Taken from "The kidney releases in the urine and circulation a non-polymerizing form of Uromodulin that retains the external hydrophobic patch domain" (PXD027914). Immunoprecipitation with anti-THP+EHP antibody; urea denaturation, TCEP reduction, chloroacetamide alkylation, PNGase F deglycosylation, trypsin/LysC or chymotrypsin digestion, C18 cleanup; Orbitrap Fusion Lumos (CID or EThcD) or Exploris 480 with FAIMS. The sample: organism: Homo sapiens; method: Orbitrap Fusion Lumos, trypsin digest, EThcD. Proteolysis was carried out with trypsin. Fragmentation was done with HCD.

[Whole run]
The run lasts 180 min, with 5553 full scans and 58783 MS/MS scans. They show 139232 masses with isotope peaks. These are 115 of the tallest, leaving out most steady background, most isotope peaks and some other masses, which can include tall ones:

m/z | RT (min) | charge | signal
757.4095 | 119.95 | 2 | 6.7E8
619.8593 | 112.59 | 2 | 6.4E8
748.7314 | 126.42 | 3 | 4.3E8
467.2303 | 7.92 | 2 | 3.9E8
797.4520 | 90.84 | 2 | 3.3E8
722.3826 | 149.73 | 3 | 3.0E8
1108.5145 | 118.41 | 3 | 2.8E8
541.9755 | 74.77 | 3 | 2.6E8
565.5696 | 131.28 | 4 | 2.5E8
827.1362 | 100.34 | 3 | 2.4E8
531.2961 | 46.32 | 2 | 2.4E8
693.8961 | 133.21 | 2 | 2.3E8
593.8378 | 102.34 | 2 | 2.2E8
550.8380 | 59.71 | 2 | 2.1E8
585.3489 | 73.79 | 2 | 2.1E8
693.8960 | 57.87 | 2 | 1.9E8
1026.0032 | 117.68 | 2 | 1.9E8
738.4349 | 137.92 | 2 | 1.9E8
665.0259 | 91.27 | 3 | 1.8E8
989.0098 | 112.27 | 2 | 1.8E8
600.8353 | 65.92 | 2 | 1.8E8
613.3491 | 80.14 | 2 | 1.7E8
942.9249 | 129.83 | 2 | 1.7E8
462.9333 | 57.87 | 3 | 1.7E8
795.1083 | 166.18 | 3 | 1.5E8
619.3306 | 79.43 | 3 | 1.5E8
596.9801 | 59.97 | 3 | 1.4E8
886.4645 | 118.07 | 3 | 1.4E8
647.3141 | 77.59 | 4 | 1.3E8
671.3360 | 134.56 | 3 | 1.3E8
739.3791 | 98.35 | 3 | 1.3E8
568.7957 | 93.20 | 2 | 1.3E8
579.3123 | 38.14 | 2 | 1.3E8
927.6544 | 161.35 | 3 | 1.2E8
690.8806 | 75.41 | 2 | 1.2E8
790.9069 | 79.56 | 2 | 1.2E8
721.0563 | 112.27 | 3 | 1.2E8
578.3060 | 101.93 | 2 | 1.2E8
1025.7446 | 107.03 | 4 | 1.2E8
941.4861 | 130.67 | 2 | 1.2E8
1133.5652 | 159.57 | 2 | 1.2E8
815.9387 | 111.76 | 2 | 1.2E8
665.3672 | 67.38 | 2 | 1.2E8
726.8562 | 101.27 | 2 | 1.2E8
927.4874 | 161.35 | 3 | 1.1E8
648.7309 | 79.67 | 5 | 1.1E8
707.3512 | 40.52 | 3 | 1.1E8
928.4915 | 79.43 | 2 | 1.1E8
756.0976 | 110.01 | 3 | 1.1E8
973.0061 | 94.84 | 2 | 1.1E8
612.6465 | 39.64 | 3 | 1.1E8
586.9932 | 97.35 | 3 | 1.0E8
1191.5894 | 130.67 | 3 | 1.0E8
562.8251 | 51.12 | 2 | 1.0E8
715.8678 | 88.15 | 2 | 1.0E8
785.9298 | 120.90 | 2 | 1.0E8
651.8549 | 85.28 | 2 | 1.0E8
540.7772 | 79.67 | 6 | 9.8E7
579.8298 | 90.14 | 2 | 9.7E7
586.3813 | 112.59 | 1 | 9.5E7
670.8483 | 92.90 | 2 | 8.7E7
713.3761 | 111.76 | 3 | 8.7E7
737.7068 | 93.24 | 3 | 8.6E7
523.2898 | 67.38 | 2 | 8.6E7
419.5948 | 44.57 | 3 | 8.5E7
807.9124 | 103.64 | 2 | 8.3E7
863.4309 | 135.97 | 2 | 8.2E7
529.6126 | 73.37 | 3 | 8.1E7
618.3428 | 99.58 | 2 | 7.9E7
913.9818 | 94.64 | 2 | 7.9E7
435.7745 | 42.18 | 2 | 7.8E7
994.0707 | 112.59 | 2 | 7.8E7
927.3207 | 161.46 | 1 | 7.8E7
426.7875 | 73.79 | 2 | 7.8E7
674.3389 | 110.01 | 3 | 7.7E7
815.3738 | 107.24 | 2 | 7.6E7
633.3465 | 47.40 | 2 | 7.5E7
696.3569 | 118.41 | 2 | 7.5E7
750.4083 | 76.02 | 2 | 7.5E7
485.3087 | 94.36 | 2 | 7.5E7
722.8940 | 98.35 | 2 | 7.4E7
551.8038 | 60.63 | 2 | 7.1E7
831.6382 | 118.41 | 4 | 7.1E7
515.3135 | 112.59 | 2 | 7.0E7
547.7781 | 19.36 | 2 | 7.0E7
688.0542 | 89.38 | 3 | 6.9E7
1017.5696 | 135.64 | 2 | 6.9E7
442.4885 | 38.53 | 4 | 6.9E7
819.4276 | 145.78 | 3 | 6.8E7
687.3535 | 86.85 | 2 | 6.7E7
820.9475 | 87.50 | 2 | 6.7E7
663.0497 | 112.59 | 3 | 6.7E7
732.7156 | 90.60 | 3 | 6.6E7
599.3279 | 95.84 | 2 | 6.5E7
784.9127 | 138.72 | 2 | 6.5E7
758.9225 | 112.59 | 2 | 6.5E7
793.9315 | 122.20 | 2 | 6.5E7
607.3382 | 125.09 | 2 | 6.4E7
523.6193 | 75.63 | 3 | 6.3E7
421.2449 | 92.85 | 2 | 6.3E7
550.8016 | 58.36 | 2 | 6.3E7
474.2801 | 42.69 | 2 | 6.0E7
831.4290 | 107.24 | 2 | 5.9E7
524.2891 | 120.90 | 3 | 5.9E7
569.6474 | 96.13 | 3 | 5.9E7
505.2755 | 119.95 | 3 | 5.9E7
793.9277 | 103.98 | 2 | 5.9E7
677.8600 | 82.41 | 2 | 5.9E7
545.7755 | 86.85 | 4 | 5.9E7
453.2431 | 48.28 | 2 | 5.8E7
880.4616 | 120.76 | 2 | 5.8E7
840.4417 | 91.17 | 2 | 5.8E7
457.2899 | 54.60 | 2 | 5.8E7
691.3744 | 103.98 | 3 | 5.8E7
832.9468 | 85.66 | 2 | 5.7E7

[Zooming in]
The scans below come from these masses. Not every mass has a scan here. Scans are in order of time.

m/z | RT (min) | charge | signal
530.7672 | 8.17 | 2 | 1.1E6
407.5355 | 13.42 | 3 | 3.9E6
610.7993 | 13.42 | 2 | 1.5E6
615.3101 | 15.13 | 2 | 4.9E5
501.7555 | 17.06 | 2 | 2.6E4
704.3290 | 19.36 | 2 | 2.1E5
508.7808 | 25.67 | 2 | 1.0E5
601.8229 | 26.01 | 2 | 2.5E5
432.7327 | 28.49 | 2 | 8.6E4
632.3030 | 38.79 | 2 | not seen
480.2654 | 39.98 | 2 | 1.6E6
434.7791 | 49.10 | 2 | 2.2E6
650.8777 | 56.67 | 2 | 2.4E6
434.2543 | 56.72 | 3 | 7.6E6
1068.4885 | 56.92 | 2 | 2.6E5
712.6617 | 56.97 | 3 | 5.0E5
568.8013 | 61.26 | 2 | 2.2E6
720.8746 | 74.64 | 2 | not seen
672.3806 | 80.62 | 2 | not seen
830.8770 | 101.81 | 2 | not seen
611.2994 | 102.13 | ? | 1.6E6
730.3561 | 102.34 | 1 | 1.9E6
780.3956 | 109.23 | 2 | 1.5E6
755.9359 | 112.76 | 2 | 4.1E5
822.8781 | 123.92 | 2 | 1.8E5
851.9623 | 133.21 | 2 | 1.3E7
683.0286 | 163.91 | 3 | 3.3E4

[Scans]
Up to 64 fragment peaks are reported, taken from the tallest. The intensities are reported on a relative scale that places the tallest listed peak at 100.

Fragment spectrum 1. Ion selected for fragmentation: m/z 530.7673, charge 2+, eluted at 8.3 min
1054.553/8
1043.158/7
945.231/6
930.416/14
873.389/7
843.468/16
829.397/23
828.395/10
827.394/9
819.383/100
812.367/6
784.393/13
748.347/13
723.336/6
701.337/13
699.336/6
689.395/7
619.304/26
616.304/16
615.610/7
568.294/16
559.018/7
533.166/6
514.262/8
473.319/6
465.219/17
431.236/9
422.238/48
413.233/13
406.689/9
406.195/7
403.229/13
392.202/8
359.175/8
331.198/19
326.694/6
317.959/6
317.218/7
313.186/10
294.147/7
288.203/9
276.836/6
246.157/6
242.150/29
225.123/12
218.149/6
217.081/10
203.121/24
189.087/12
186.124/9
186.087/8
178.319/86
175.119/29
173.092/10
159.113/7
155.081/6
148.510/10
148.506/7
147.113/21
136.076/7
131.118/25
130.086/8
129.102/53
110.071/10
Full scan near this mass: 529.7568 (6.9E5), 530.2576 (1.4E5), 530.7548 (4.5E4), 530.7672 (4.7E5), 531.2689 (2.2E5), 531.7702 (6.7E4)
Putative peptide: LQAESEANAK (0.95)
Interpreted peaks: 129.10 -> y(1)-18 | 130.09 -> y(1)-17 | 147.11 -> y(1) | 218.15 -> y(2) | 225.12 -> b(2)-17 | 242.15 -> b(2) | 313.19 -> b(3) | 403.23 -> y(4) | 465.22 -> y(9)-18^2 | 514.26 -> y(5)-18 | 619.30 -> y(6) | 748.35 -> y(7) | 819.38 -> y(8) | 930.42 -> y(9)-17

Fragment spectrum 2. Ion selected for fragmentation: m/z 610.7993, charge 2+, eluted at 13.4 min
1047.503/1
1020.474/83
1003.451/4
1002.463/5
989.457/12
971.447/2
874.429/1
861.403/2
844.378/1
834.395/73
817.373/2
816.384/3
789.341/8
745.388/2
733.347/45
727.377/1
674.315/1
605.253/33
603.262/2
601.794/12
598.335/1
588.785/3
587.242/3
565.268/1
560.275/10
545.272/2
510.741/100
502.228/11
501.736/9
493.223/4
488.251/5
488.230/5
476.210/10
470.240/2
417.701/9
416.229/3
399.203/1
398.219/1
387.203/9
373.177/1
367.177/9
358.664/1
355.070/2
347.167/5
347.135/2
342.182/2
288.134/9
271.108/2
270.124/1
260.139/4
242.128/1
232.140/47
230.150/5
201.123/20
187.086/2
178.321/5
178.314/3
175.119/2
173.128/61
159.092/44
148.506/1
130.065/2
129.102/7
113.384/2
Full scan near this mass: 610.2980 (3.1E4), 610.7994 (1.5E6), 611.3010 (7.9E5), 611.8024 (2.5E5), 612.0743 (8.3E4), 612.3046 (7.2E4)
Putative peptide: TVWTKEEDGR (0.99)
Interpreted peaks: 159.09 -> W immonium | 173.13 -> a(2) | 175.12 -> y(1) | 201.12 -> b(2) | 230.15 -> int. TK | 232.14 -> y(2) | 260.14 -> int. WT-28 | 270.12 -> int. WT-18 | 288.13 -> int. WT | 347.17 -> y(3) | 358.66 -> y(6)-17^2 | 367.18 -> y(6)^2 | 387.20 -> b(3) | 398.22 -> int. WTK-18 | 416.23 -> int. WTK | 417.70 -> y(7)^2 | 470.24 -> b(4)-18 | 476.21 -> y(4) | 488.25 -> b(4) | 501.74 -> y(8)-18^2 | 502.23 -> y(8)-17^2 | 510.74 -> y(8)^2 | 545.27 -> int. WTKE | 560.28 -> y(9)^2 | 587.24 -> y(5)-18 | 598.34 -> b(5)-18 | 601.79 -> prec-18^2 | 605.25 -> y(5) | 727.38 -> b(6)-18 | 733.35 -> y(6) | 745.39 -> b(6) | 816.38 -> y(7)-18 | 817.37 -> y(7)-17 | 834.40 -> y(7) | 874.43 -> b(7) | 971.45 -> b(8)-18 | 989.46 -> b(8) | 1002.46 -> y(8)-18 | 1003.45 -> y(8)-17 | 1020.47 -> y(8)

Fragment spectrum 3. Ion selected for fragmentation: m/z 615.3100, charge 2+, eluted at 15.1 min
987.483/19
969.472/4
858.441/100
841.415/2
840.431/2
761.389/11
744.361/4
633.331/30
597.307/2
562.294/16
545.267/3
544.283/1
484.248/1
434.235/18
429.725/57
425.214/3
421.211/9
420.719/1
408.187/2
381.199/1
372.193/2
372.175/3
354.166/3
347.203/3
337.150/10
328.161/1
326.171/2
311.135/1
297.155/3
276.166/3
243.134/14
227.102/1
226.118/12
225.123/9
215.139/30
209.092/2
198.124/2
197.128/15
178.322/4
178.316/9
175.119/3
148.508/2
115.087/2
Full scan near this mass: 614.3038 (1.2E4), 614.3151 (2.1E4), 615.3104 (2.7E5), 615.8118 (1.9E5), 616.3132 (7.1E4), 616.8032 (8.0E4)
Putative peptide: EIEPQAQSATR (0.99)
Interpreted peaks: 175.12 -> y(1) | 198.12 -> int. PQ-28 | 209.09 -> int. EP-18 | 215.14 -> a(2) | 225.12 -> b(2)-18 | 226.12 -> int. PQ | 227.10 -> int. EP | 243.13 -> b(2) | 276.17 -> y(2) | 297.16 -> int. PQA | 328.16 -> int. QAQ | 347.20 -> y(3) | 354.17 -> b(3)-18 | 372.18 -> b(3) | 372.19 -> y(7)-18^2 | 381.20 -> y(7)^2 | 420.72 -> y(8)-18^2 | 421.21 -> y(8)-17^2 | 425.21 -> int. PQAQ | 429.73 -> y(8)^2 | 434.24 -> y(4) | 544.28 -> y(5)-18 | 545.27 -> y(5)-17 | 562.29 -> y(5) | 633.33 -> y(6) | 744.36 -> y(7)-17 | 761.39 -> y(7) | 840.43 -> y(8)-18 | 841.42 -> y(8)-17 | 858.44 -> y(8) | 969.47 -> y(9)-18 | 987.48 -> y(9)

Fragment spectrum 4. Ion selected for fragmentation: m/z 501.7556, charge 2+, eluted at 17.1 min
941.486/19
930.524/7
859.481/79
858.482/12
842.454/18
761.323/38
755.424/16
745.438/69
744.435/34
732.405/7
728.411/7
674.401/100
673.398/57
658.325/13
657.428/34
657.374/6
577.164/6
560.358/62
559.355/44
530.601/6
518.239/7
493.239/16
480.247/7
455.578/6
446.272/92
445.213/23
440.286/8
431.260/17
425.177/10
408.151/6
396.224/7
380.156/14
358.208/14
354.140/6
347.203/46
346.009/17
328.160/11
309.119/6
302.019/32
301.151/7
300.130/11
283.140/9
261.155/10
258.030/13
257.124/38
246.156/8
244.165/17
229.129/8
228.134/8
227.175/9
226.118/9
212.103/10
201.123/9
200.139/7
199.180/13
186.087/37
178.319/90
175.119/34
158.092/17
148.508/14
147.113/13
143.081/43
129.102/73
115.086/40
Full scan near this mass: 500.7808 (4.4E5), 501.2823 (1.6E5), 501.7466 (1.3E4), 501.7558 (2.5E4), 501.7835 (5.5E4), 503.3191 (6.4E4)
Putative peptide: no peptide assigned
Seems to contain ions of: AANANIVTAR, charge 2, m/z 500.78; its peaks: 143.08 -> b(2) | 175.12 -> y(1) | 246.16 -> y(2) | 257.12 -> b(3) | 328.16 -> b(4) | 347.20 -> y(3) | 446.27 -> y(4) | 559.36 -> y(5) | 673.40 -> y(6) | 744.44 -> y(7) | 858.48 -> y(8)

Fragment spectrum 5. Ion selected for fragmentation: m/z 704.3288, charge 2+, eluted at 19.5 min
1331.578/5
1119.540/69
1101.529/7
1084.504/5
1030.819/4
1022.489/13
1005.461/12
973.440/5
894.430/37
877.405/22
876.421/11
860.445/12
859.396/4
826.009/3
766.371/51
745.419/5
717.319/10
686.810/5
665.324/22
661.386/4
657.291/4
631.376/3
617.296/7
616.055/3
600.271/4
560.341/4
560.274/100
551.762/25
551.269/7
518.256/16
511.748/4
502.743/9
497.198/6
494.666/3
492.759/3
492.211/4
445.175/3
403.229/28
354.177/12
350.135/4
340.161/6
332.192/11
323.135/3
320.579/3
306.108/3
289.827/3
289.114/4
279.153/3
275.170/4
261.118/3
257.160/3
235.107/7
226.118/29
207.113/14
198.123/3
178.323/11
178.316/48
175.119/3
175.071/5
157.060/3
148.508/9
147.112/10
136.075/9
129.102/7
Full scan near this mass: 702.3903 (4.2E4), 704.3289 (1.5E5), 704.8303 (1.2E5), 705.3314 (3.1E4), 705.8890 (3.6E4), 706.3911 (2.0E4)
Putative peptide: SSNPQQTFDAGQK (0.99)
Interpreted peaks: 129.10 -> y(1)-18 | 147.11 -> y(1) | 157.06 -> b(2)-18 | 175.07 -> b(2) | 198.12 -> int. PQ-28 | 226.12 -> int. PQ | 257.16 -> y(2)-18 | 261.12 -> a(3) | 275.17 -> y(2) | 289.11 -> b(3) | 332.19 -> y(3) | 340.16 -> int. NPQ | 354.18 -> int. PQQ | 403.23 -> y(4) | 492.21 -> int. QTFD | 497.20 -> b(5)-17 | 502.74 -> y(9)-18^2 | 511.75 -> y(9)^2 | 518.26 -> y(5) | 551.27 -> y(10)-18^2 | 551.76 -> y(10)-17^2 | 560.27 -> y(10)^2 | 617.30 -> y(11)^2 | 665.32 -> y(6) | 717.32 -> int. PQQTFD | 766.37 -> y(7) | 876.42 -> y(8)-18 | 877.41 -> y(8)-17 | 894.43 -> y(8) | 1005.46 -> y(9)-17 | 1022.49 -> y(9) | 1101.53 -> y(10)-18 | 1119.54 -> y(10)

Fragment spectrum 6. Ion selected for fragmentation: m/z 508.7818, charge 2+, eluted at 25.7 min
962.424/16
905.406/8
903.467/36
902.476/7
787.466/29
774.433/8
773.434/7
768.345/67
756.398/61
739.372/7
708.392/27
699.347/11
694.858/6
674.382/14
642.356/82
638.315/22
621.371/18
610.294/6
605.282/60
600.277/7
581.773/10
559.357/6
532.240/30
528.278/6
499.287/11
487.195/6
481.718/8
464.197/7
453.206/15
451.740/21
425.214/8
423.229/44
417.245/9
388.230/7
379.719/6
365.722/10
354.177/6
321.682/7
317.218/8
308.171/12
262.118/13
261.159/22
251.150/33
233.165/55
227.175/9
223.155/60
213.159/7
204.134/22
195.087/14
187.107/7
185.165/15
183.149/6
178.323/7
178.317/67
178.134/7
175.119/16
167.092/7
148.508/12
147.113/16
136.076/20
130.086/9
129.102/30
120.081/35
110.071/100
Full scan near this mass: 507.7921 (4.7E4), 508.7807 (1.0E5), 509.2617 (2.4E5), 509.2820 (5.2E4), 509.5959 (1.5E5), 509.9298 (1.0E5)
Putative peptide: IFNPQQAAK (0.85)
Interpreted peaks: 120.08 -> F immonium | 129.10 -> y(1)-18 | 130.09 -> y(1)-17 | 147.11 -> y(1) | 233.17 -> a(2) | 261.16 -> b(2) | 321.68 -> y(6)^2 | 354.18 -> int. PQQ | 417.25 -> y(4) | 425.21 -> int. PQQA | 528.28 -> y(5)-17 | 642.36 -> y(6) | 739.37 -> y(7)-17 | 756.40 -> y(7) | 903.47 -> y(8)
Probable co-eluting peptide: HILVTGHYGC(cam)GGVR, charge 3, m/z 509.26; its peaks: 175.12 -> y(1) | 251.15 -> b(2) | 388.23 -> y(4) | 605.28 -> y(6) | 621.37 -> b(6) | 768.35 -> y(7) | 905.41 -> y(8) | 962.42 -> y(9)

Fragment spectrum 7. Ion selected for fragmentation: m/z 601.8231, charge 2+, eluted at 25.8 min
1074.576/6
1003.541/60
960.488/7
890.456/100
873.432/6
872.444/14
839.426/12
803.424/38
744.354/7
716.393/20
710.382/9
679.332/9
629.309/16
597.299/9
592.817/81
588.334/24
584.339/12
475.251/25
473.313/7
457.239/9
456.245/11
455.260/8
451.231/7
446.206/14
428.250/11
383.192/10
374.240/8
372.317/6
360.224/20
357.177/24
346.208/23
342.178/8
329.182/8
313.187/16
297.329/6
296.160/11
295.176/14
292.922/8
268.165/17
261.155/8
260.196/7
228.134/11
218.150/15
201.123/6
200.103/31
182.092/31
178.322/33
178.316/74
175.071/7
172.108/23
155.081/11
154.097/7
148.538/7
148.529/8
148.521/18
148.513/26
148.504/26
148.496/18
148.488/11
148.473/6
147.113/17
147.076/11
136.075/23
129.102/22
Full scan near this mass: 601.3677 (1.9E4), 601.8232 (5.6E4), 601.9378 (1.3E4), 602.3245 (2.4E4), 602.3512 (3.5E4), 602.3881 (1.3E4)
Putative peptide: QAISSQIEQAK (0.99)
Interpreted peaks: 129.10 -> y(1)-18 | 147.08 -> int. SS-28 | 147.11 -> y(1) | 172.11 -> a(2) | 175.07 -> int. SS | 182.09 -> b(2)-18 | 200.10 -> b(2) | 201.12 -> y(2)-17 | 218.15 -> y(2) | 295.18 -> b(3)-18 | 296.16 -> b(3)-17 | 313.19 -> b(3) | 329.18 -> y(3)-17 | 346.21 -> y(3) | 383.19 -> b(4)-17 | 457.24 -> y(4)-18 | 475.25 -> y(4) | 588.33 -> y(5) | 592.82 -> prec-18^2 | 597.30 -> b(6)-18 | 710.38 -> b(7)-18 | 716.39 -> y(6) | 803.42 -> y(7) | 839.43 -> b(8)-18 | 872.44 -> y(8)-18 | 873.43 -> y(8)-17 | 890.46 -> y(8) | 1003.54 -> y(9) | 1074.58 -> y(10)

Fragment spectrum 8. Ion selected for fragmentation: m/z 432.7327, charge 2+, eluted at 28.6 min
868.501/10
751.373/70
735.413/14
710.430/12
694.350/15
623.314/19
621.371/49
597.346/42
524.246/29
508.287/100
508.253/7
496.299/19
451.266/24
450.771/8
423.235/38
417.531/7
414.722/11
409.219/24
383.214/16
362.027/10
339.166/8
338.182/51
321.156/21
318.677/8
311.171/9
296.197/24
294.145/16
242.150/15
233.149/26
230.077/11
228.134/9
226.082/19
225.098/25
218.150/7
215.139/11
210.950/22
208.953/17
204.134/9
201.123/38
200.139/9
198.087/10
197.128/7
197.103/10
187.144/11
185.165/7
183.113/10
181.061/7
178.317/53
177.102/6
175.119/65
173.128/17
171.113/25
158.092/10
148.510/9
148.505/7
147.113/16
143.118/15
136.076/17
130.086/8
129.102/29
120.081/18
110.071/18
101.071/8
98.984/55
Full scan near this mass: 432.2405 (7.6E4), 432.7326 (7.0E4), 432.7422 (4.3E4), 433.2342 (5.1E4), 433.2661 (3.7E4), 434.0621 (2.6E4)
Putative peptide: LGAVDAYR (0.99)
Interpreted peaks: 136.08 -> Y immonium | 143.12 -> a(2) | 158.09 -> y(1)-17 | 171.11 -> b(2) | 175.12 -> y(1) | 228.13 -> int. GAV | 242.15 -> b(3) | 321.16 -> y(2)-17 | 338.18 -> y(2) | 339.17 -> y(6)-17^2 | 409.22 -> y(3) | 524.25 -> y(4) | 623.31 -> y(5) | 694.35 -> y(6) | 751.37 -> y(7)

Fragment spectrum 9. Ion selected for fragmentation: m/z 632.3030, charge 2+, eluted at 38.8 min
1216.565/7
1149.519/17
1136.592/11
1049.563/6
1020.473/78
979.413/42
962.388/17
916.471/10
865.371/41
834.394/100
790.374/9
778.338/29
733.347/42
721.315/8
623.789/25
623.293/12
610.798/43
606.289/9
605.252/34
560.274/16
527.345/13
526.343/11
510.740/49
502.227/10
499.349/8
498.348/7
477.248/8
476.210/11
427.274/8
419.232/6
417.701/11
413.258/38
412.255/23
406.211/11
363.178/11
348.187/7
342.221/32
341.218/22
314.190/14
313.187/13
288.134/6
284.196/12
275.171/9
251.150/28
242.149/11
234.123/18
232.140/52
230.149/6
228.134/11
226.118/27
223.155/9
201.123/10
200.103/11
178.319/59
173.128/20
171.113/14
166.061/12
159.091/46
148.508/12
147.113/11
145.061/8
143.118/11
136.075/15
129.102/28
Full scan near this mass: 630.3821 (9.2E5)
Against scan 2, the neutral mass is about 43.01 Da heavier. The peaks in common include scan 2's y(4), y(5), y(6), y(7), y(7)^2, y(8), y(8)^2 and y(9)^2.
Putative peptide: (carb)-TVWTKEEDGR (0.85)
Interpreted peaks: 145.06 -> b(1) | 159.09 -> W immonium | 226.12 -> b(2)-18 | 232.14 -> y(2) | 417.70 -> y(7)^2 | 476.21 -> y(4) | 502.23 -> y(8)-17^2 | 510.74 -> y(8)^2 | 560.27 -> y(9)^2 | 605.25 -> y(5) | 623.29 -> prec-18^2 | 623.79 -> prec-17^2 | 733.35 -> y(6) | 834.39 -> y(7) | 1020.47 -> y(8)

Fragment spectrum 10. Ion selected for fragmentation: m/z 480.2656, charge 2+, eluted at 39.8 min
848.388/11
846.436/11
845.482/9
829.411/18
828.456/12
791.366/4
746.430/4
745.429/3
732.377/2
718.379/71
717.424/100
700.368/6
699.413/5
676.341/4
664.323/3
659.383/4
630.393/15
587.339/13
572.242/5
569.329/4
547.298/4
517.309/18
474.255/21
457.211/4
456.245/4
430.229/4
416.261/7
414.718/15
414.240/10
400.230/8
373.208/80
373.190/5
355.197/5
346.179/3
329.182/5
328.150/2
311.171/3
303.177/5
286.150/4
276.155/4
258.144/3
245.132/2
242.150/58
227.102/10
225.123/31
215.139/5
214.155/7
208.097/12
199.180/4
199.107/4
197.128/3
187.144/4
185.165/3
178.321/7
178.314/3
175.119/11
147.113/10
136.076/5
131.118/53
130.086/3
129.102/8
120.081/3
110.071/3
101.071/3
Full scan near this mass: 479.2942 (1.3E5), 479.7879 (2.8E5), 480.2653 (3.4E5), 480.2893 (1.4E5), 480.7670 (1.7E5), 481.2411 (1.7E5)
Putative peptide: LQMLTPEK (0.99)
Interpreted peaks: 101.07 -> Q immonium | 129.10 -> y(1)-18 | 130.09 -> y(1)-17 | 147.11 -> y(1) | 187.14 -> int. LT-28 | 197.13 -> int. LT-18 | 199.11 -> int. TP | 214.16 -> a(2) | 215.14 -> int. LT | 225.12 -> b(2)-17 | 227.10 -> int. PE | 242.15 -> b(2) | 245.13 -> int. ML | 258.14 -> y(2)-18 | 276.16 -> y(2) | 328.15 -> int. TPE | 346.18 -> int. MLT | 355.20 -> y(3)-18 | 373.19 -> b(3) | 373.21 -> y(3) | 414.72 -> y(7)-18^2 | 456.25 -> y(4)-18 | 474.26 -> y(4) | 569.33 -> y(5)-18 | 587.34 -> y(5) | 700.37 -> y(6)-18 | 718.38 -> y(6) | 829.41 -> y(7)-17 | 846.44 -> y(7)

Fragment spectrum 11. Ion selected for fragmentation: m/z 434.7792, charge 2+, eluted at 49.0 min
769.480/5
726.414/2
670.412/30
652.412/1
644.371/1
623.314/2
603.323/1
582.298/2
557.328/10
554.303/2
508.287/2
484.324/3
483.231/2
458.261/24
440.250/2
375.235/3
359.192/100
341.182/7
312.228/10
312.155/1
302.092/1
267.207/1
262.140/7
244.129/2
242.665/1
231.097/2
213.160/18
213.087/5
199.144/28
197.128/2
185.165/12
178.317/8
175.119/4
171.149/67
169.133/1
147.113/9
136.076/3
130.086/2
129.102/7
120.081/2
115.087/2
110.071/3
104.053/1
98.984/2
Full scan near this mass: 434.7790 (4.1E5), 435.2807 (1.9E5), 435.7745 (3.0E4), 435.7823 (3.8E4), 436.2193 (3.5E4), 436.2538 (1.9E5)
Putative peptide: VVLVVPDK (0.99)
Interpreted peaks: 129.10 -> y(1)-18 | 130.09 -> y(1)-17 | 147.11 -> y(1) | 169.13 -> int. VP-28 | 171.15 -> a(2) | 185.17 -> int. VL-28 | 197.13 -> int. VP | 199.14 -> b(2) | 213.09 -> int. PD | 213.16 -> int. VL | 244.13 -> y(2)-18 | 262.14 -> y(2) | 312.16 -> int. VPD | 312.23 -> b(3) | 341.18 -> y(3)-18 | 359.19 -> y(3) | 440.25 -> y(4)-18 | 458.26 -> y(4) | 557.33 -> y(5) | 670.41 -> y(6) | 769.48 -> y(7)
Probable co-eluting peptide: GRPDGVVDYLGR, charge 3, m/z 435.23; its peaks: 175.12 -> y(1) | 483.23 -> b(5) | 508.29 -> y(4) | 582.30 -> b(6) | 623.31 -> y(5)

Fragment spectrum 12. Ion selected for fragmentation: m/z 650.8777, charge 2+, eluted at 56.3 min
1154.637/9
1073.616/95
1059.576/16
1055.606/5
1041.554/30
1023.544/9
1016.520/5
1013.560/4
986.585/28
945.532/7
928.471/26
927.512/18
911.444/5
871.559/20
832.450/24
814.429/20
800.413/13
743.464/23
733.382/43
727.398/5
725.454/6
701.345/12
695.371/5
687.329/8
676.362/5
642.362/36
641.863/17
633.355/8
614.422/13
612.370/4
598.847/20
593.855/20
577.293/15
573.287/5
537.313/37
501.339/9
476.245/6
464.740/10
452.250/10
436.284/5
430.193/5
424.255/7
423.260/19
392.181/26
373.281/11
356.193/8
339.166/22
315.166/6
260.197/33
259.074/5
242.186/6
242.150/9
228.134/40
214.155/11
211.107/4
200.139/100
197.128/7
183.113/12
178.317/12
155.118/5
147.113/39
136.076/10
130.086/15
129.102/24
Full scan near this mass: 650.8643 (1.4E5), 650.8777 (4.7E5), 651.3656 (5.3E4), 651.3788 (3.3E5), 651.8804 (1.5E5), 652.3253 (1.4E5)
Putative peptide: NLSDKELQLIK (0.99)
Interpreted peaks: 129.10 -> y(1)-18 | 130.09 -> y(1)-17 | 147.11 -> y(1) | 200.14 -> a(2) | 211.11 -> b(2)-17 | 228.13 -> b(2) | 242.19 -> y(2)-18 | 260.20 -> y(2) | 315.17 -> b(3) | 373.28 -> y(3) | 430.19 -> b(4) | 436.28 -> y(7)^2 | 464.74 -> b(8)^2 | 501.34 -> y(4) | 537.31 -> y(9)^2 | 593.86 -> y(10)^2 | 614.42 -> y(5) | 642.36 -> prec-17^2 | 687.33 -> b(6) | 725.45 -> y(6)-18 | 743.46 -> y(6) | 800.41 -> b(7) | 871.56 -> y(7) | 911.44 -> b(8)-17 | 928.47 -> b(8) | 986.59 -> y(8) | 1013.56 -> a(9) | 1023.54 -> b(9)-18 | 1041.55 -> b(9) | 1055.61 -> y(9)-18 | 1073.62 -> y(9) | 1154.64 -> b(10)
Probable co-eluting peptide: QLNLVGVTGTNGK, charge 2, m/z 650.86; its peaks: 242.15 -> b(2) | 356.19 -> b(3) | 476.25 -> y(5) | 577.29 -> y(6) | 676.36 -> y(7) | 733.38 -> y(8) | 832.45 -> y(9) | 945.53 -> y(10) | 1059.58 -> y(11)

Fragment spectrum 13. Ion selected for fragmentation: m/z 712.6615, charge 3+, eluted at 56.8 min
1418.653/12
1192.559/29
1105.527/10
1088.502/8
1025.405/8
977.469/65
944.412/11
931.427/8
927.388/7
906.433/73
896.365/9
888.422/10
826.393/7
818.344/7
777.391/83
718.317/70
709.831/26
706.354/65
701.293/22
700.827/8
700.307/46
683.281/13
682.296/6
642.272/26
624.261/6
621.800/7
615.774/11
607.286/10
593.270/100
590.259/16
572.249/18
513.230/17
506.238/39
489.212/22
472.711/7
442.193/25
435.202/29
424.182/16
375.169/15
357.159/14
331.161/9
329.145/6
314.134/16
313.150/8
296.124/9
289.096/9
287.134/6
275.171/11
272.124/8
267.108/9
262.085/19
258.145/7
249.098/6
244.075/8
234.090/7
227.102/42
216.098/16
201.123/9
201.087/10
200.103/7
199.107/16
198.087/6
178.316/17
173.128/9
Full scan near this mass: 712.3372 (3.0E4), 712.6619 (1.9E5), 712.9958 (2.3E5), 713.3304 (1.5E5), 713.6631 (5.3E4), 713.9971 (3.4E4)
Putative peptide: C(cam)TLNTQPESQAEALSAC(cam)QK (0.99)
Interpreted peaks: 173.13 -> int. LS-28 | 198.09 -> int. NT-18 | 199.11 -> int. PE-28 | 200.10 -> int. QA | 201.09 -> int. AE | 201.12 -> int. LS | 216.10 -> int. NT | 227.10 -> int. PE | 234.09 -> a(2) | 244.08 -> b(2)-18 | 258.15 -> y(2)-17 | 262.09 -> b(2) | 272.12 -> int. AEA | 275.17 -> y(2) | 287.13 -> int. SQA | 289.10 -> int. C(cam)Q | 296.12 -> int. PES-18 | 314.13 -> int. PES | 329.15 -> int. QAE | 357.16 -> b(3)-18 | 375.17 -> b(3) | 435.20 -> y(3) | 442.19 -> int. QPES | 489.21 -> b(4) | 506.24 -> y(4) | 513.23 -> int. PESQA | 572.25 -> b(5)-18 | 590.26 -> b(5) | 593.27 -> y(5) | 642.27 -> int. PESQAE | 700.31 -> b(6)-18 | 700.83 -> y(13)-18^2 | 701.29 -> b(6)-17 | 706.35 -> y(6) | 709.83 -> y(13)^2 | 718.32 -> b(6) | 777.39 -> y(7) | 888.42 -> y(8)-18 | 906.43 -> y(8) | 927.39 -> b(8)-17 | 944.41 -> b(8) | 977.47 -> y(9) | 1088.50 -> y(10)-17 | 1105.53 -> y(10) | 1192.56 -> y(11) | 1418.65 -> y(13)

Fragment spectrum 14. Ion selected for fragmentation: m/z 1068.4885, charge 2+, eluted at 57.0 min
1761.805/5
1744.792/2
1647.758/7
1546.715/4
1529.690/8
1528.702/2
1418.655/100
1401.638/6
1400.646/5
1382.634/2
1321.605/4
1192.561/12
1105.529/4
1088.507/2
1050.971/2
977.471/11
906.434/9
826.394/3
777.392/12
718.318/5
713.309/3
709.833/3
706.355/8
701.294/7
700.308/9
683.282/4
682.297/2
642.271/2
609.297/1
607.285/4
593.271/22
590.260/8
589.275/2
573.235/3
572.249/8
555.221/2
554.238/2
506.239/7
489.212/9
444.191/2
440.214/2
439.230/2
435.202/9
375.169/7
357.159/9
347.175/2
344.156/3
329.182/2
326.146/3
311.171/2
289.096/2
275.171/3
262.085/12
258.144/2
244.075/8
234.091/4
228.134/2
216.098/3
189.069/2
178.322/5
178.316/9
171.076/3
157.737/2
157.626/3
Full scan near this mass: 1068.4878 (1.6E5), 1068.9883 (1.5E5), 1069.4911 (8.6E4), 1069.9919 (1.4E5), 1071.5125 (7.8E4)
Same neutral mass as scan 13, in a different charge state and at about the same time. Recurring here: scan 13's y(6), y(7), y(8), y(9), y(10), y(11), y(13) and y(13)^2.
Putative peptide: C(cam)TLNTQPESQAEALSAC(cam)QK (0.95)
Interpreted peaks: 216.10 -> int. NT | 228.13 -> int. LN | 234.09 -> a(2) | 244.08 -> b(2)-18 | 258.14 -> y(2)-17 | 262.09 -> b(2) | 275.17 -> y(2) | 289.10 -> int. C(cam)Q | 311.17 -> int. TLN-18 | 326.15 -> int. NTQ-18 | 329.18 -> int. TLN | 344.16 -> int. NTQ | 347.18 -> a(3) | 357.16 -> b(3)-18 | 375.17 -> b(3) | 435.20 -> y(3) | 489.21 -> b(4) | 506.24 -> y(4) | 572.25 -> b(5)-18 | 573.24 -> b(5)-17 | 590.26 -> b(5) | 593.27 -> y(5) | 642.27 -> int. PESQAE | 700.31 -> b(6)-18 | 701.29 -> b(6)-17 | 706.36 -> y(6) | 709.83 -> y(13)^2 | 718.32 -> b(6) | 777.39 -> y(7) | 906.43 -> y(8) | 977.47 -> y(9) | 1088.51 -> y(10)-17 | 1105.53 -> y(10) | 1192.56 -> y(11) | 1321.61 -> y(12) | 1400.65 -> y(13)-18 | 1401.64 -> y(13)-17 | 1418.66 -> y(13) | 1528.70 -> y(14)-18 | 1529.69 -> y(14)-17 | 1546.72 -> y(14) | 1647.76 -> y(15) | 1744.79 -> y(16)-17 | 1761.81 -> y(16)

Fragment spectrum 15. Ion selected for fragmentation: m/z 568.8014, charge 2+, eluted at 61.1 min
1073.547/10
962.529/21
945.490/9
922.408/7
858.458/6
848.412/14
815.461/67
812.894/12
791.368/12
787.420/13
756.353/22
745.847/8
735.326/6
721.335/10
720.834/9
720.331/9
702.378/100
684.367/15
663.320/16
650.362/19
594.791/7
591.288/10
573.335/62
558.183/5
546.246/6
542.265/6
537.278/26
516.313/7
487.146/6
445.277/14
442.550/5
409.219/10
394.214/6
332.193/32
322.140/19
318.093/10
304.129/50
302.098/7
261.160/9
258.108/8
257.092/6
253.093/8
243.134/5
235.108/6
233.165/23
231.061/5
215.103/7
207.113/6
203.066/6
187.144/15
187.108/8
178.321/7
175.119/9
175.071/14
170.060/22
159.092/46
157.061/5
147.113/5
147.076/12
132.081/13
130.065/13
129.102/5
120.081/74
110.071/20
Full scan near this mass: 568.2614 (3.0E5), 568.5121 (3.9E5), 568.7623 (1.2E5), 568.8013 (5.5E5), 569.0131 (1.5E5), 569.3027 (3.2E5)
Putative peptide: SSFLEGAIGQK (0.50); else SSFLEGALGQK (0.50)
I/L variants: identical fragment masses.
Interpreted peaks, assuming the first: 120.08 -> F immonium | 129.10 -> y(1)-18 | 147.08 -> a(2) | 147.11 -> y(1) | 157.06 -> b(2)-18 | 175.07 -> b(2) | 207.11 -> int. SF-28 | 233.17 -> int. FL-28 | 235.11 -> int. SF | 243.13 -> int. LE | 258.11 -> int. EGA | 261.16 -> int. FL | 304.13 -> b(3)-18 | 322.14 -> b(3) | 332.19 -> y(3) | 445.28 -> y(4) | 516.31 -> y(5) | 573.34 -> y(6) | 684.37 -> y(7)-18 | 702.38 -> y(7) | 815.46 -> y(8) | 962.53 -> y(9)
Probable co-eluting peptide: WSDDAALADHDQSAHIQSFR, charge 4, m/z 568.26; its peaks: 175.12 -> y(1) | 409.22 -> y(3) | 537.28 -> y(4) | 650.36 -> y(5) | 787.42 -> y(6) | 858.46 -> y(7) | 945.49 -> y(8) | 1073.55 -> y(9)

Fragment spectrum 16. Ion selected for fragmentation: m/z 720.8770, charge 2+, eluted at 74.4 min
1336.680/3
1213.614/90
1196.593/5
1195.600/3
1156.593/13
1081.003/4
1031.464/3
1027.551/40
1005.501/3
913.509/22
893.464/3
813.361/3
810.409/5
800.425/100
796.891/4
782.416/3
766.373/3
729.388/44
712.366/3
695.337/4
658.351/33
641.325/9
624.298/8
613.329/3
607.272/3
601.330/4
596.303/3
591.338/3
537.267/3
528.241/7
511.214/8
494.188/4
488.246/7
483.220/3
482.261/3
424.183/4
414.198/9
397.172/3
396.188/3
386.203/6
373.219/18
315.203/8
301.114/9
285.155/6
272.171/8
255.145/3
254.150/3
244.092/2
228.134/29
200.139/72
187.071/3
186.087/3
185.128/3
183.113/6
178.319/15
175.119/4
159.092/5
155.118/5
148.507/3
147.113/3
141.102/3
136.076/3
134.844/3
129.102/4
Putative peptide: NIGENIAAGLDTPR (0.99)
Interpreted peaks: 175.12 -> y(1) | 185.13 -> int. IA | 187.07 -> int. GE | 200.14 -> a(2) | 228.13 -> b(2) | 244.09 -> int. EN | 255.15 -> y(2)-17 | 272.17 -> y(2) | 285.16 -> b(3) | 301.11 -> int. GEN | 373.22 -> y(3) | 386.20 -> a(4) | 396.19 -> b(4)-18 | 397.17 -> b(4)-17 | 414.20 -> b(4) | 488.25 -> y(4) | 511.21 -> b(5)-17 | 528.24 -> b(5) | 601.33 -> y(5) | 613.33 -> a(6) | 624.30 -> b(6)-17 | 641.33 -> b(6) | 658.35 -> y(6) | 695.34 -> b(7)-17 | 712.37 -> b(7) | 729.39 -> y(7) | 766.37 -> b(8)-17 | 782.42 -> y(8)-18 | 800.43 -> y(8) | 913.51 -> y(9) | 1027.55 -> y(10) | 1156.59 -> y(11) | 1195.60 -> y(12)-18 | 1196.59 -> y(12)-17 | 1213.61 -> y(12)

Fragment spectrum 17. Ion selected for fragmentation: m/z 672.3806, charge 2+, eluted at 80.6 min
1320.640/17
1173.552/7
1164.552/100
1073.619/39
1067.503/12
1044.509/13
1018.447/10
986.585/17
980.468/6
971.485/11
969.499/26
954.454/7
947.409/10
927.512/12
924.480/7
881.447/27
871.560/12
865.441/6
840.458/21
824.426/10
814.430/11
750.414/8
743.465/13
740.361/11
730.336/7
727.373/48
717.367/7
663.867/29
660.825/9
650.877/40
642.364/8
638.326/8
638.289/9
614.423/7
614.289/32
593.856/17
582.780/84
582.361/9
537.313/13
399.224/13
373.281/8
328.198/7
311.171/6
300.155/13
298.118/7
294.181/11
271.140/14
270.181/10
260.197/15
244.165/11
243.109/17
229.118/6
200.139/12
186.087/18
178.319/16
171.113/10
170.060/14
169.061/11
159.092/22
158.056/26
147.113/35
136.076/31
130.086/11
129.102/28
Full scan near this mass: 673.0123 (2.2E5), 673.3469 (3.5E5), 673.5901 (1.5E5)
Against scan 12, this peptide measures about 43.01 Da heavier. The peaks in common include scan 12's y(3), y(5), y(6), y(7), y(8), y(9), y(9)^2 and y(10)^2. Shifted by that mass: that scan's b(2) to 271.14, b(6) to 730.34, b(8) to 971.49.
Putative peptide: (carb)-NLSDKELQLIK (0.90)
Interpreted peaks: 129.10 -> y(1)-18 | 130.09 -> y(1)-17 | 147.11 -> y(1) | 158.06 -> b(1) | 260.20 -> y(2) | 271.14 -> b(2) | 373.28 -> y(3) | 537.31 -> y(9)^2 | 593.86 -> y(10)^2 | 614.42 -> y(5) | 663.87 -> prec-17^2 | 730.34 -> b(6) | 743.47 -> y(6) | 871.56 -> y(7) | 954.45 -> b(8)-17 | 971.49 -> b(8) | 986.59 -> y(8) | 1073.62 -> y(9)

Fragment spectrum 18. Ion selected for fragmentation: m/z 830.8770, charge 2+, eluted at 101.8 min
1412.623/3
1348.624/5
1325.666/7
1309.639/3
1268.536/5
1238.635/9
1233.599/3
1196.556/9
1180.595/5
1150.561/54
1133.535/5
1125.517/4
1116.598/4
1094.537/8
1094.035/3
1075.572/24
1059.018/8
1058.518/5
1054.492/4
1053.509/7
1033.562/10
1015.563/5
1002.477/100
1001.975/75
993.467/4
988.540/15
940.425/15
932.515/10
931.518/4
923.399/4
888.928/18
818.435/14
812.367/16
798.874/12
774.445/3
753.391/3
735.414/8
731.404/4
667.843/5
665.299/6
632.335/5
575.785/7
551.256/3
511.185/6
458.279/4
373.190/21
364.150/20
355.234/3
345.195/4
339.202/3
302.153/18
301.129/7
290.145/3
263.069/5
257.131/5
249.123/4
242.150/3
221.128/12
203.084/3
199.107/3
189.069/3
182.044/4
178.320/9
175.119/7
Putative peptide: TFDM(ox)PLQFNNFRD (0.99)
Interpreted peaks: 221.13 -> a(2) | 249.12 -> b(2) | 290.15 -> y(2) | 339.20 -> int. PLQ | 364.15 -> b(3) | 511.19 -> b(4) | 551.26 -> y(4) | 575.79 -> y(9)^2 | 665.30 -> y(5) | 798.87 -> prec-64^2 | 812.37 -> y(6) | 923.40 -> y(7)-17 | 940.43 -> y(7) | 1053.51 -> y(8) | 1133.54 -> y(9)-17 | 1150.56 -> y(9) | 1233.60 -> y(10)-64 | 1348.62 -> y(11)-64 | 1412.62 -> y(11)
Probable co-eluting peptide: GMFSYSGLSVEQVTR, charge 2, m/z 830.90; its peaks: 175.12 -> y(1) | 189.07 -> b(2) | 632.34 -> y(5) | 731.40 -> y(6) | 818.44 -> y(7) | 931.52 -> y(8) | 988.54 -> y(9) | 1075.57 -> y(10) | 1238.64 -> y(11) | 1325.67 -> y(12)

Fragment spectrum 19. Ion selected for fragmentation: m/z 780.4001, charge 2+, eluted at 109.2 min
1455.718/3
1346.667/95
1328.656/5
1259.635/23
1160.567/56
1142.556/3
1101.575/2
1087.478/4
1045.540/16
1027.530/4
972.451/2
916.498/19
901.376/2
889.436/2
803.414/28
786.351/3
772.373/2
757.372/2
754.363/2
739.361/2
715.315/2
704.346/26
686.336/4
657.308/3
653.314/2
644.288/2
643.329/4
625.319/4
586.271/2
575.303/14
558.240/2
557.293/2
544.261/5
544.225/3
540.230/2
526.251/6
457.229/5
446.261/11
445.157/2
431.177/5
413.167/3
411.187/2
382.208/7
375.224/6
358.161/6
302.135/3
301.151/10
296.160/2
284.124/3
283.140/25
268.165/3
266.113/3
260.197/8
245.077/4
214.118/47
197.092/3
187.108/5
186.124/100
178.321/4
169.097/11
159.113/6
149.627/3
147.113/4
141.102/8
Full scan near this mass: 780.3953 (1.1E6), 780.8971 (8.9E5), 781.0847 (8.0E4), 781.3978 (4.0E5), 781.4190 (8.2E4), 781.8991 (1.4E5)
Putative peptide: NVSVDELVEEADLK (0.90)
Interpreted peaks: 147.11 -> y(1) | 159.11 -> int. VS-28 | 169.10 -> int. VS-18 | 186.12 -> a(2) | 187.11 -> int. VS | 197.09 -> b(2)-17 | 214.12 -> b(2) | 245.08 -> int. DE | 260.20 -> y(2) | 283.14 -> b(3)-18 | 284.12 -> b(3)-17 | 301.15 -> b(3) | 302.14 -> int. SVD | 358.16 -> int. DEL | 375.22 -> y(3) | 382.21 -> b(4)-18 | 431.18 -> int. SVDE | 445.16 -> int. EEAD | 446.26 -> y(4) | 457.23 -> int. VDEL | 557.29 -> y(5)-18 | 575.30 -> y(5) | 644.29 -> b(6) | 686.34 -> y(6)-18 | 704.35 -> y(6) | 739.36 -> b(7)-18 | 757.37 -> b(7) | 803.41 -> y(7) | 916.50 -> y(8) | 1027.53 -> y(9)-18 | 1045.54 -> y(9) | 1142.56 -> y(10)-18 | 1160.57 -> y(10) | 1259.64 -> y(11) | 1328.66 -> y(12)-18 | 1346.67 -> y(12)

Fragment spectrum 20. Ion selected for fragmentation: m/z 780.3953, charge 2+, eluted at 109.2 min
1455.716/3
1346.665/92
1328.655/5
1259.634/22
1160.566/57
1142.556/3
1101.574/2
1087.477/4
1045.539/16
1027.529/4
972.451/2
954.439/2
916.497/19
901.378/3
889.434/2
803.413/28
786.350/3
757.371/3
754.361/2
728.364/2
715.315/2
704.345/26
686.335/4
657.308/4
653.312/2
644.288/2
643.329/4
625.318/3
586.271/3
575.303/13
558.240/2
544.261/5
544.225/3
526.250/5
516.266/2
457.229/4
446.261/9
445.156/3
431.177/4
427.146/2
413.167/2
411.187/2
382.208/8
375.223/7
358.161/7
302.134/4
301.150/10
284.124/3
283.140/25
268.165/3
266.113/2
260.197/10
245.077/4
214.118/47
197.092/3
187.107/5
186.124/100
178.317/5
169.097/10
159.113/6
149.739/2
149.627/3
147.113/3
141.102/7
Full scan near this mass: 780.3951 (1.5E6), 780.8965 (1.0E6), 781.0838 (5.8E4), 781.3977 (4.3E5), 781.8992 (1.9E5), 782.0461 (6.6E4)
Same precursor as scan 19 and at about the same time. Recurring here: scan 19's y(5), y(6), y(7), y(8), y(9), y(10), y(11) and y(12).
Putative peptide: NVSVDELVEEADLK (0.99)
Interpreted peaks: 147.11 -> y(1) | 159.11 -> int. VS-28 | 169.10 -> int. VS-18 | 186.12 -> a(2) | 187.11 -> int. VS | 197.09 -> b(2)-17 | 214.12 -> b(2) | 245.08 -> int. DE | 260.20 -> y(2) | 283.14 -> b(3)-18 | 284.12 -> b(3)-17 | 301.15 -> b(3) | 302.13 -> int. SVD | 358.16 -> int. DEL | 375.22 -> y(3) | 382.21 -> b(4)-18 | 431.18 -> int. SVDE | 445.16 -> int. EEAD | 446.26 -> y(4) | 457.23 -> int. VDEL | 575.30 -> y(5) | 644.29 -> b(6) | 686.34 -> y(6)-18 | 704.35 -> y(6) | 757.37 -> b(7) | 803.41 -> y(7) | 916.50 -> y(8) | 1027.53 -> y(9)-18 | 1045.54 -> y(9) | 1142.56 -> y(10)-18 | 1160.57 -> y(10) | 1259.63 -> y(11) | 1328.66 -> y(12)-18 | 1346.67 -> y(12)

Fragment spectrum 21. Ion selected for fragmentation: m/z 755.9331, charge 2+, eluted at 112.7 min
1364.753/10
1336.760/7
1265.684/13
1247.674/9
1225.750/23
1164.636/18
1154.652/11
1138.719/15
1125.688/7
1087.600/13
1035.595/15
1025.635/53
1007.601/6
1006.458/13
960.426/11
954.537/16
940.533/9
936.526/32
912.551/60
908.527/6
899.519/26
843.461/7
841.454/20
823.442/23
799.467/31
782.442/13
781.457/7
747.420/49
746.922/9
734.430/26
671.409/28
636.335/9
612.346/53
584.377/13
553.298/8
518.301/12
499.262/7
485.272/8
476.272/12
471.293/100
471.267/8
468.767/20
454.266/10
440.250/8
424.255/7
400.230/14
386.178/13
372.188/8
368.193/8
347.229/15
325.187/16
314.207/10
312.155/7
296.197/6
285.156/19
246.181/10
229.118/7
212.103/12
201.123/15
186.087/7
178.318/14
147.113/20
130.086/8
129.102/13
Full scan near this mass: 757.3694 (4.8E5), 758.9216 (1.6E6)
Putative peptide: unknown
Seems to contain ions of: VGQSLLLQSLPNLK, charge 2, m/z 755.45; its peaks: 147.11 -> y(1) | 285.16 -> b(3) | 372.19 -> b(4) | 471.29 -> y(4) | 485.27 -> b(5) | 584.38 -> y(5) | 671.41 -> y(6) | 799.47 -> y(7) | 912.55 -> y(8) | 1025.64 -> y(9) | 1138.72 -> y(10) | 1225.75 -> y(11)

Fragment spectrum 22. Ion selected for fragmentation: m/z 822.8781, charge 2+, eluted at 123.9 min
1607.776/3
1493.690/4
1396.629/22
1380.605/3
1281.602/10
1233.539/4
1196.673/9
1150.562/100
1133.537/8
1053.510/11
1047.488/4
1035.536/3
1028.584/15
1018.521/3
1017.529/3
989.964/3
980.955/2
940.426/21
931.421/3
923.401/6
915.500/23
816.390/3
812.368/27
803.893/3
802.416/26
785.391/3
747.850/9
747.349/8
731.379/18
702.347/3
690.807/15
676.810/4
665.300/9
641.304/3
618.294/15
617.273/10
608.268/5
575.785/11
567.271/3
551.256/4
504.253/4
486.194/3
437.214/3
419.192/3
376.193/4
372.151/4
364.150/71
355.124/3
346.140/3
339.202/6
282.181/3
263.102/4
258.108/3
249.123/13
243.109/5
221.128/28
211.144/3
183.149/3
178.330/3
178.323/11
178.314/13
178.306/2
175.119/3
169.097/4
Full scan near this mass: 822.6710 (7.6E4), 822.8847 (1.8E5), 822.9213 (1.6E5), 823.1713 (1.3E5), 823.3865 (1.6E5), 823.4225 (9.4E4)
Compared with scan 18, the neutral mass is about 16.00 Da lighter. The peaks in common include scan 18's b(3), y(4), y(5), y(6), y(7), y(8), y(9) and y(9)^2. Shifted by that mass: that scan's y(11) to 1396.63.
Putative peptide: TFDMPLQFNNFRD (0.99)
Interpreted peaks: 183.15 -> int. PL-28 | 211.14 -> int. PL | 221.13 -> a(2) | 249.12 -> b(2) | 263.10 -> int. FD | 339.20 -> int. PLQ | 346.14 -> b(3)-18 | 364.15 -> b(3) | 437.21 -> y(3) | 551.26 -> y(4) | 567.27 -> y(9)-17^2 | 575.79 -> y(9)^2 | 641.30 -> y(10)^2 | 665.30 -> y(5) | 747.35 -> b(12)-18^2 | 747.85 -> b(12)-17^2 | 812.37 -> y(6) | 923.40 -> y(7)-17 | 940.43 -> y(7) | 1053.51 -> y(8) | 1133.54 -> y(9)-17 | 1150.56 -> y(9) | 1281.60 -> y(10) | 1396.63 -> y(11) | 1493.69 -> b(12)-18
Probable co-eluting peptide: AGHWHLNDTSNFLLNQENPALIALNQSNR, charge 4, m/z 822.66; its peaks: 175.12 -> y(1) | 376.19 -> y(3) | 504.25 -> y(4) | 618.29 -> y(5) | 702.35 -> b(6) | 731.38 -> y(6) | 802.42 -> y(7) | 816.39 -> b(7) | 915.50 -> y(8) | 931.42 -> b(8) | 1028.58 -> y(9) | 1196.67 -> y(11) | 1233.54 -> b(11) | 1380.61 -> b(12)

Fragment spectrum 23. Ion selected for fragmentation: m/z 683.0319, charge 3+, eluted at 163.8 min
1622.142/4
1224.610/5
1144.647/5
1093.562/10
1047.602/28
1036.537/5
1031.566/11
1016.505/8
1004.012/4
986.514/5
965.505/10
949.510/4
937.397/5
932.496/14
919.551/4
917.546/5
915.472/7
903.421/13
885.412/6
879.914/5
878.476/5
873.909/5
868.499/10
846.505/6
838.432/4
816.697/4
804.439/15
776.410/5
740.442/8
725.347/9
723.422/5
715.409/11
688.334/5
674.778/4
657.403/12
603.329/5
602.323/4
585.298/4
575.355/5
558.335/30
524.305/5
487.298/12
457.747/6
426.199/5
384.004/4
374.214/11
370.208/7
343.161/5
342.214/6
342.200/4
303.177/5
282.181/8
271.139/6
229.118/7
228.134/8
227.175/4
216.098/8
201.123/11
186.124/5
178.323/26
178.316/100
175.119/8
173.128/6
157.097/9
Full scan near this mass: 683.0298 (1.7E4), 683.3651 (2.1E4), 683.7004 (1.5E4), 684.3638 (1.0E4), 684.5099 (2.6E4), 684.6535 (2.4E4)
Putative peptide: VGADTMLSQIVQM(ox)VALAQR (0.90)
Interpreted peaks: 157.10 -> b(2) | 175.12 -> y(1) | 228.13 -> b(3) | 303.18 -> y(2) | 343.16 -> b(4) | 374.21 -> y(3) | 426.20 -> b(5)-18 | 487.30 -> y(4) | 558.34 -> y(5) | 657.40 -> y(6) | 688.33 -> b(7) | 740.44 -> y(7)-64 | 804.44 -> y(7) | 868.50 -> y(8)-64 | 885.41 -> b(9)-18 | 903.42 -> b(9) | 915.47 -> y(8)-17 | 932.50 -> y(8) | 965.51 -> y(18)-18^2 | 1016.51 -> b(10) | 1031.57 -> y(9) | 1144.65 -> y(10)

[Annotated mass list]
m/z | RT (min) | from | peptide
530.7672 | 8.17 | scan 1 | LQAESEANAK
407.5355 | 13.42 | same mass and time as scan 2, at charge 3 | TVWTKEEDGR
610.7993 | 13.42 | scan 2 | TVWTKEEDGR
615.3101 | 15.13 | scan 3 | EIEPQAQSATR
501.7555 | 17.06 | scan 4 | unlabelled
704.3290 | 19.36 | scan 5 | SSNPQQTFDAGQK
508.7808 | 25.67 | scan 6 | IFNPQQAAK
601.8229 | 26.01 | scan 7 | QAISSQIEQAK
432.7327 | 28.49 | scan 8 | LGAVDAYR
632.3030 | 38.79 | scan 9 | (carb)-TVWTKEEDGR
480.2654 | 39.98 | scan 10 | LQMLTPEK
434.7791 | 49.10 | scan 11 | VVLVVPDK
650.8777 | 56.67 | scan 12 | NLSDKELQLIK
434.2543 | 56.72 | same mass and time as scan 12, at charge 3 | NLSDKELQLIK
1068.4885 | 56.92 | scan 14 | C(cam)TLNTQPESQAEALSAC(cam)QK
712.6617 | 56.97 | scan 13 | C(cam)TLNTQPESQAEALSAC(cam)QK
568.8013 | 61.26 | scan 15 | SSFLEGAIGQK (I or L uncertain)
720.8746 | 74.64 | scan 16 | NIGENIAAGLDTPR
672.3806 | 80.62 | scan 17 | (carb)-NLSDKELQLIK
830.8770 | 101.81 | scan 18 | TFDM(ox)PLQFNNFRD
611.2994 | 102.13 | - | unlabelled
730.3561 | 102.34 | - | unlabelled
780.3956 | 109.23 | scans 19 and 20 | NVSVDELVEEADLK
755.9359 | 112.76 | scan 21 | unlabelled
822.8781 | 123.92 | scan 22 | TFDMPLQFNNFRD
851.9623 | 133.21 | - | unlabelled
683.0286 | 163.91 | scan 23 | VGADTMLSQIVQM(ox)VALAQR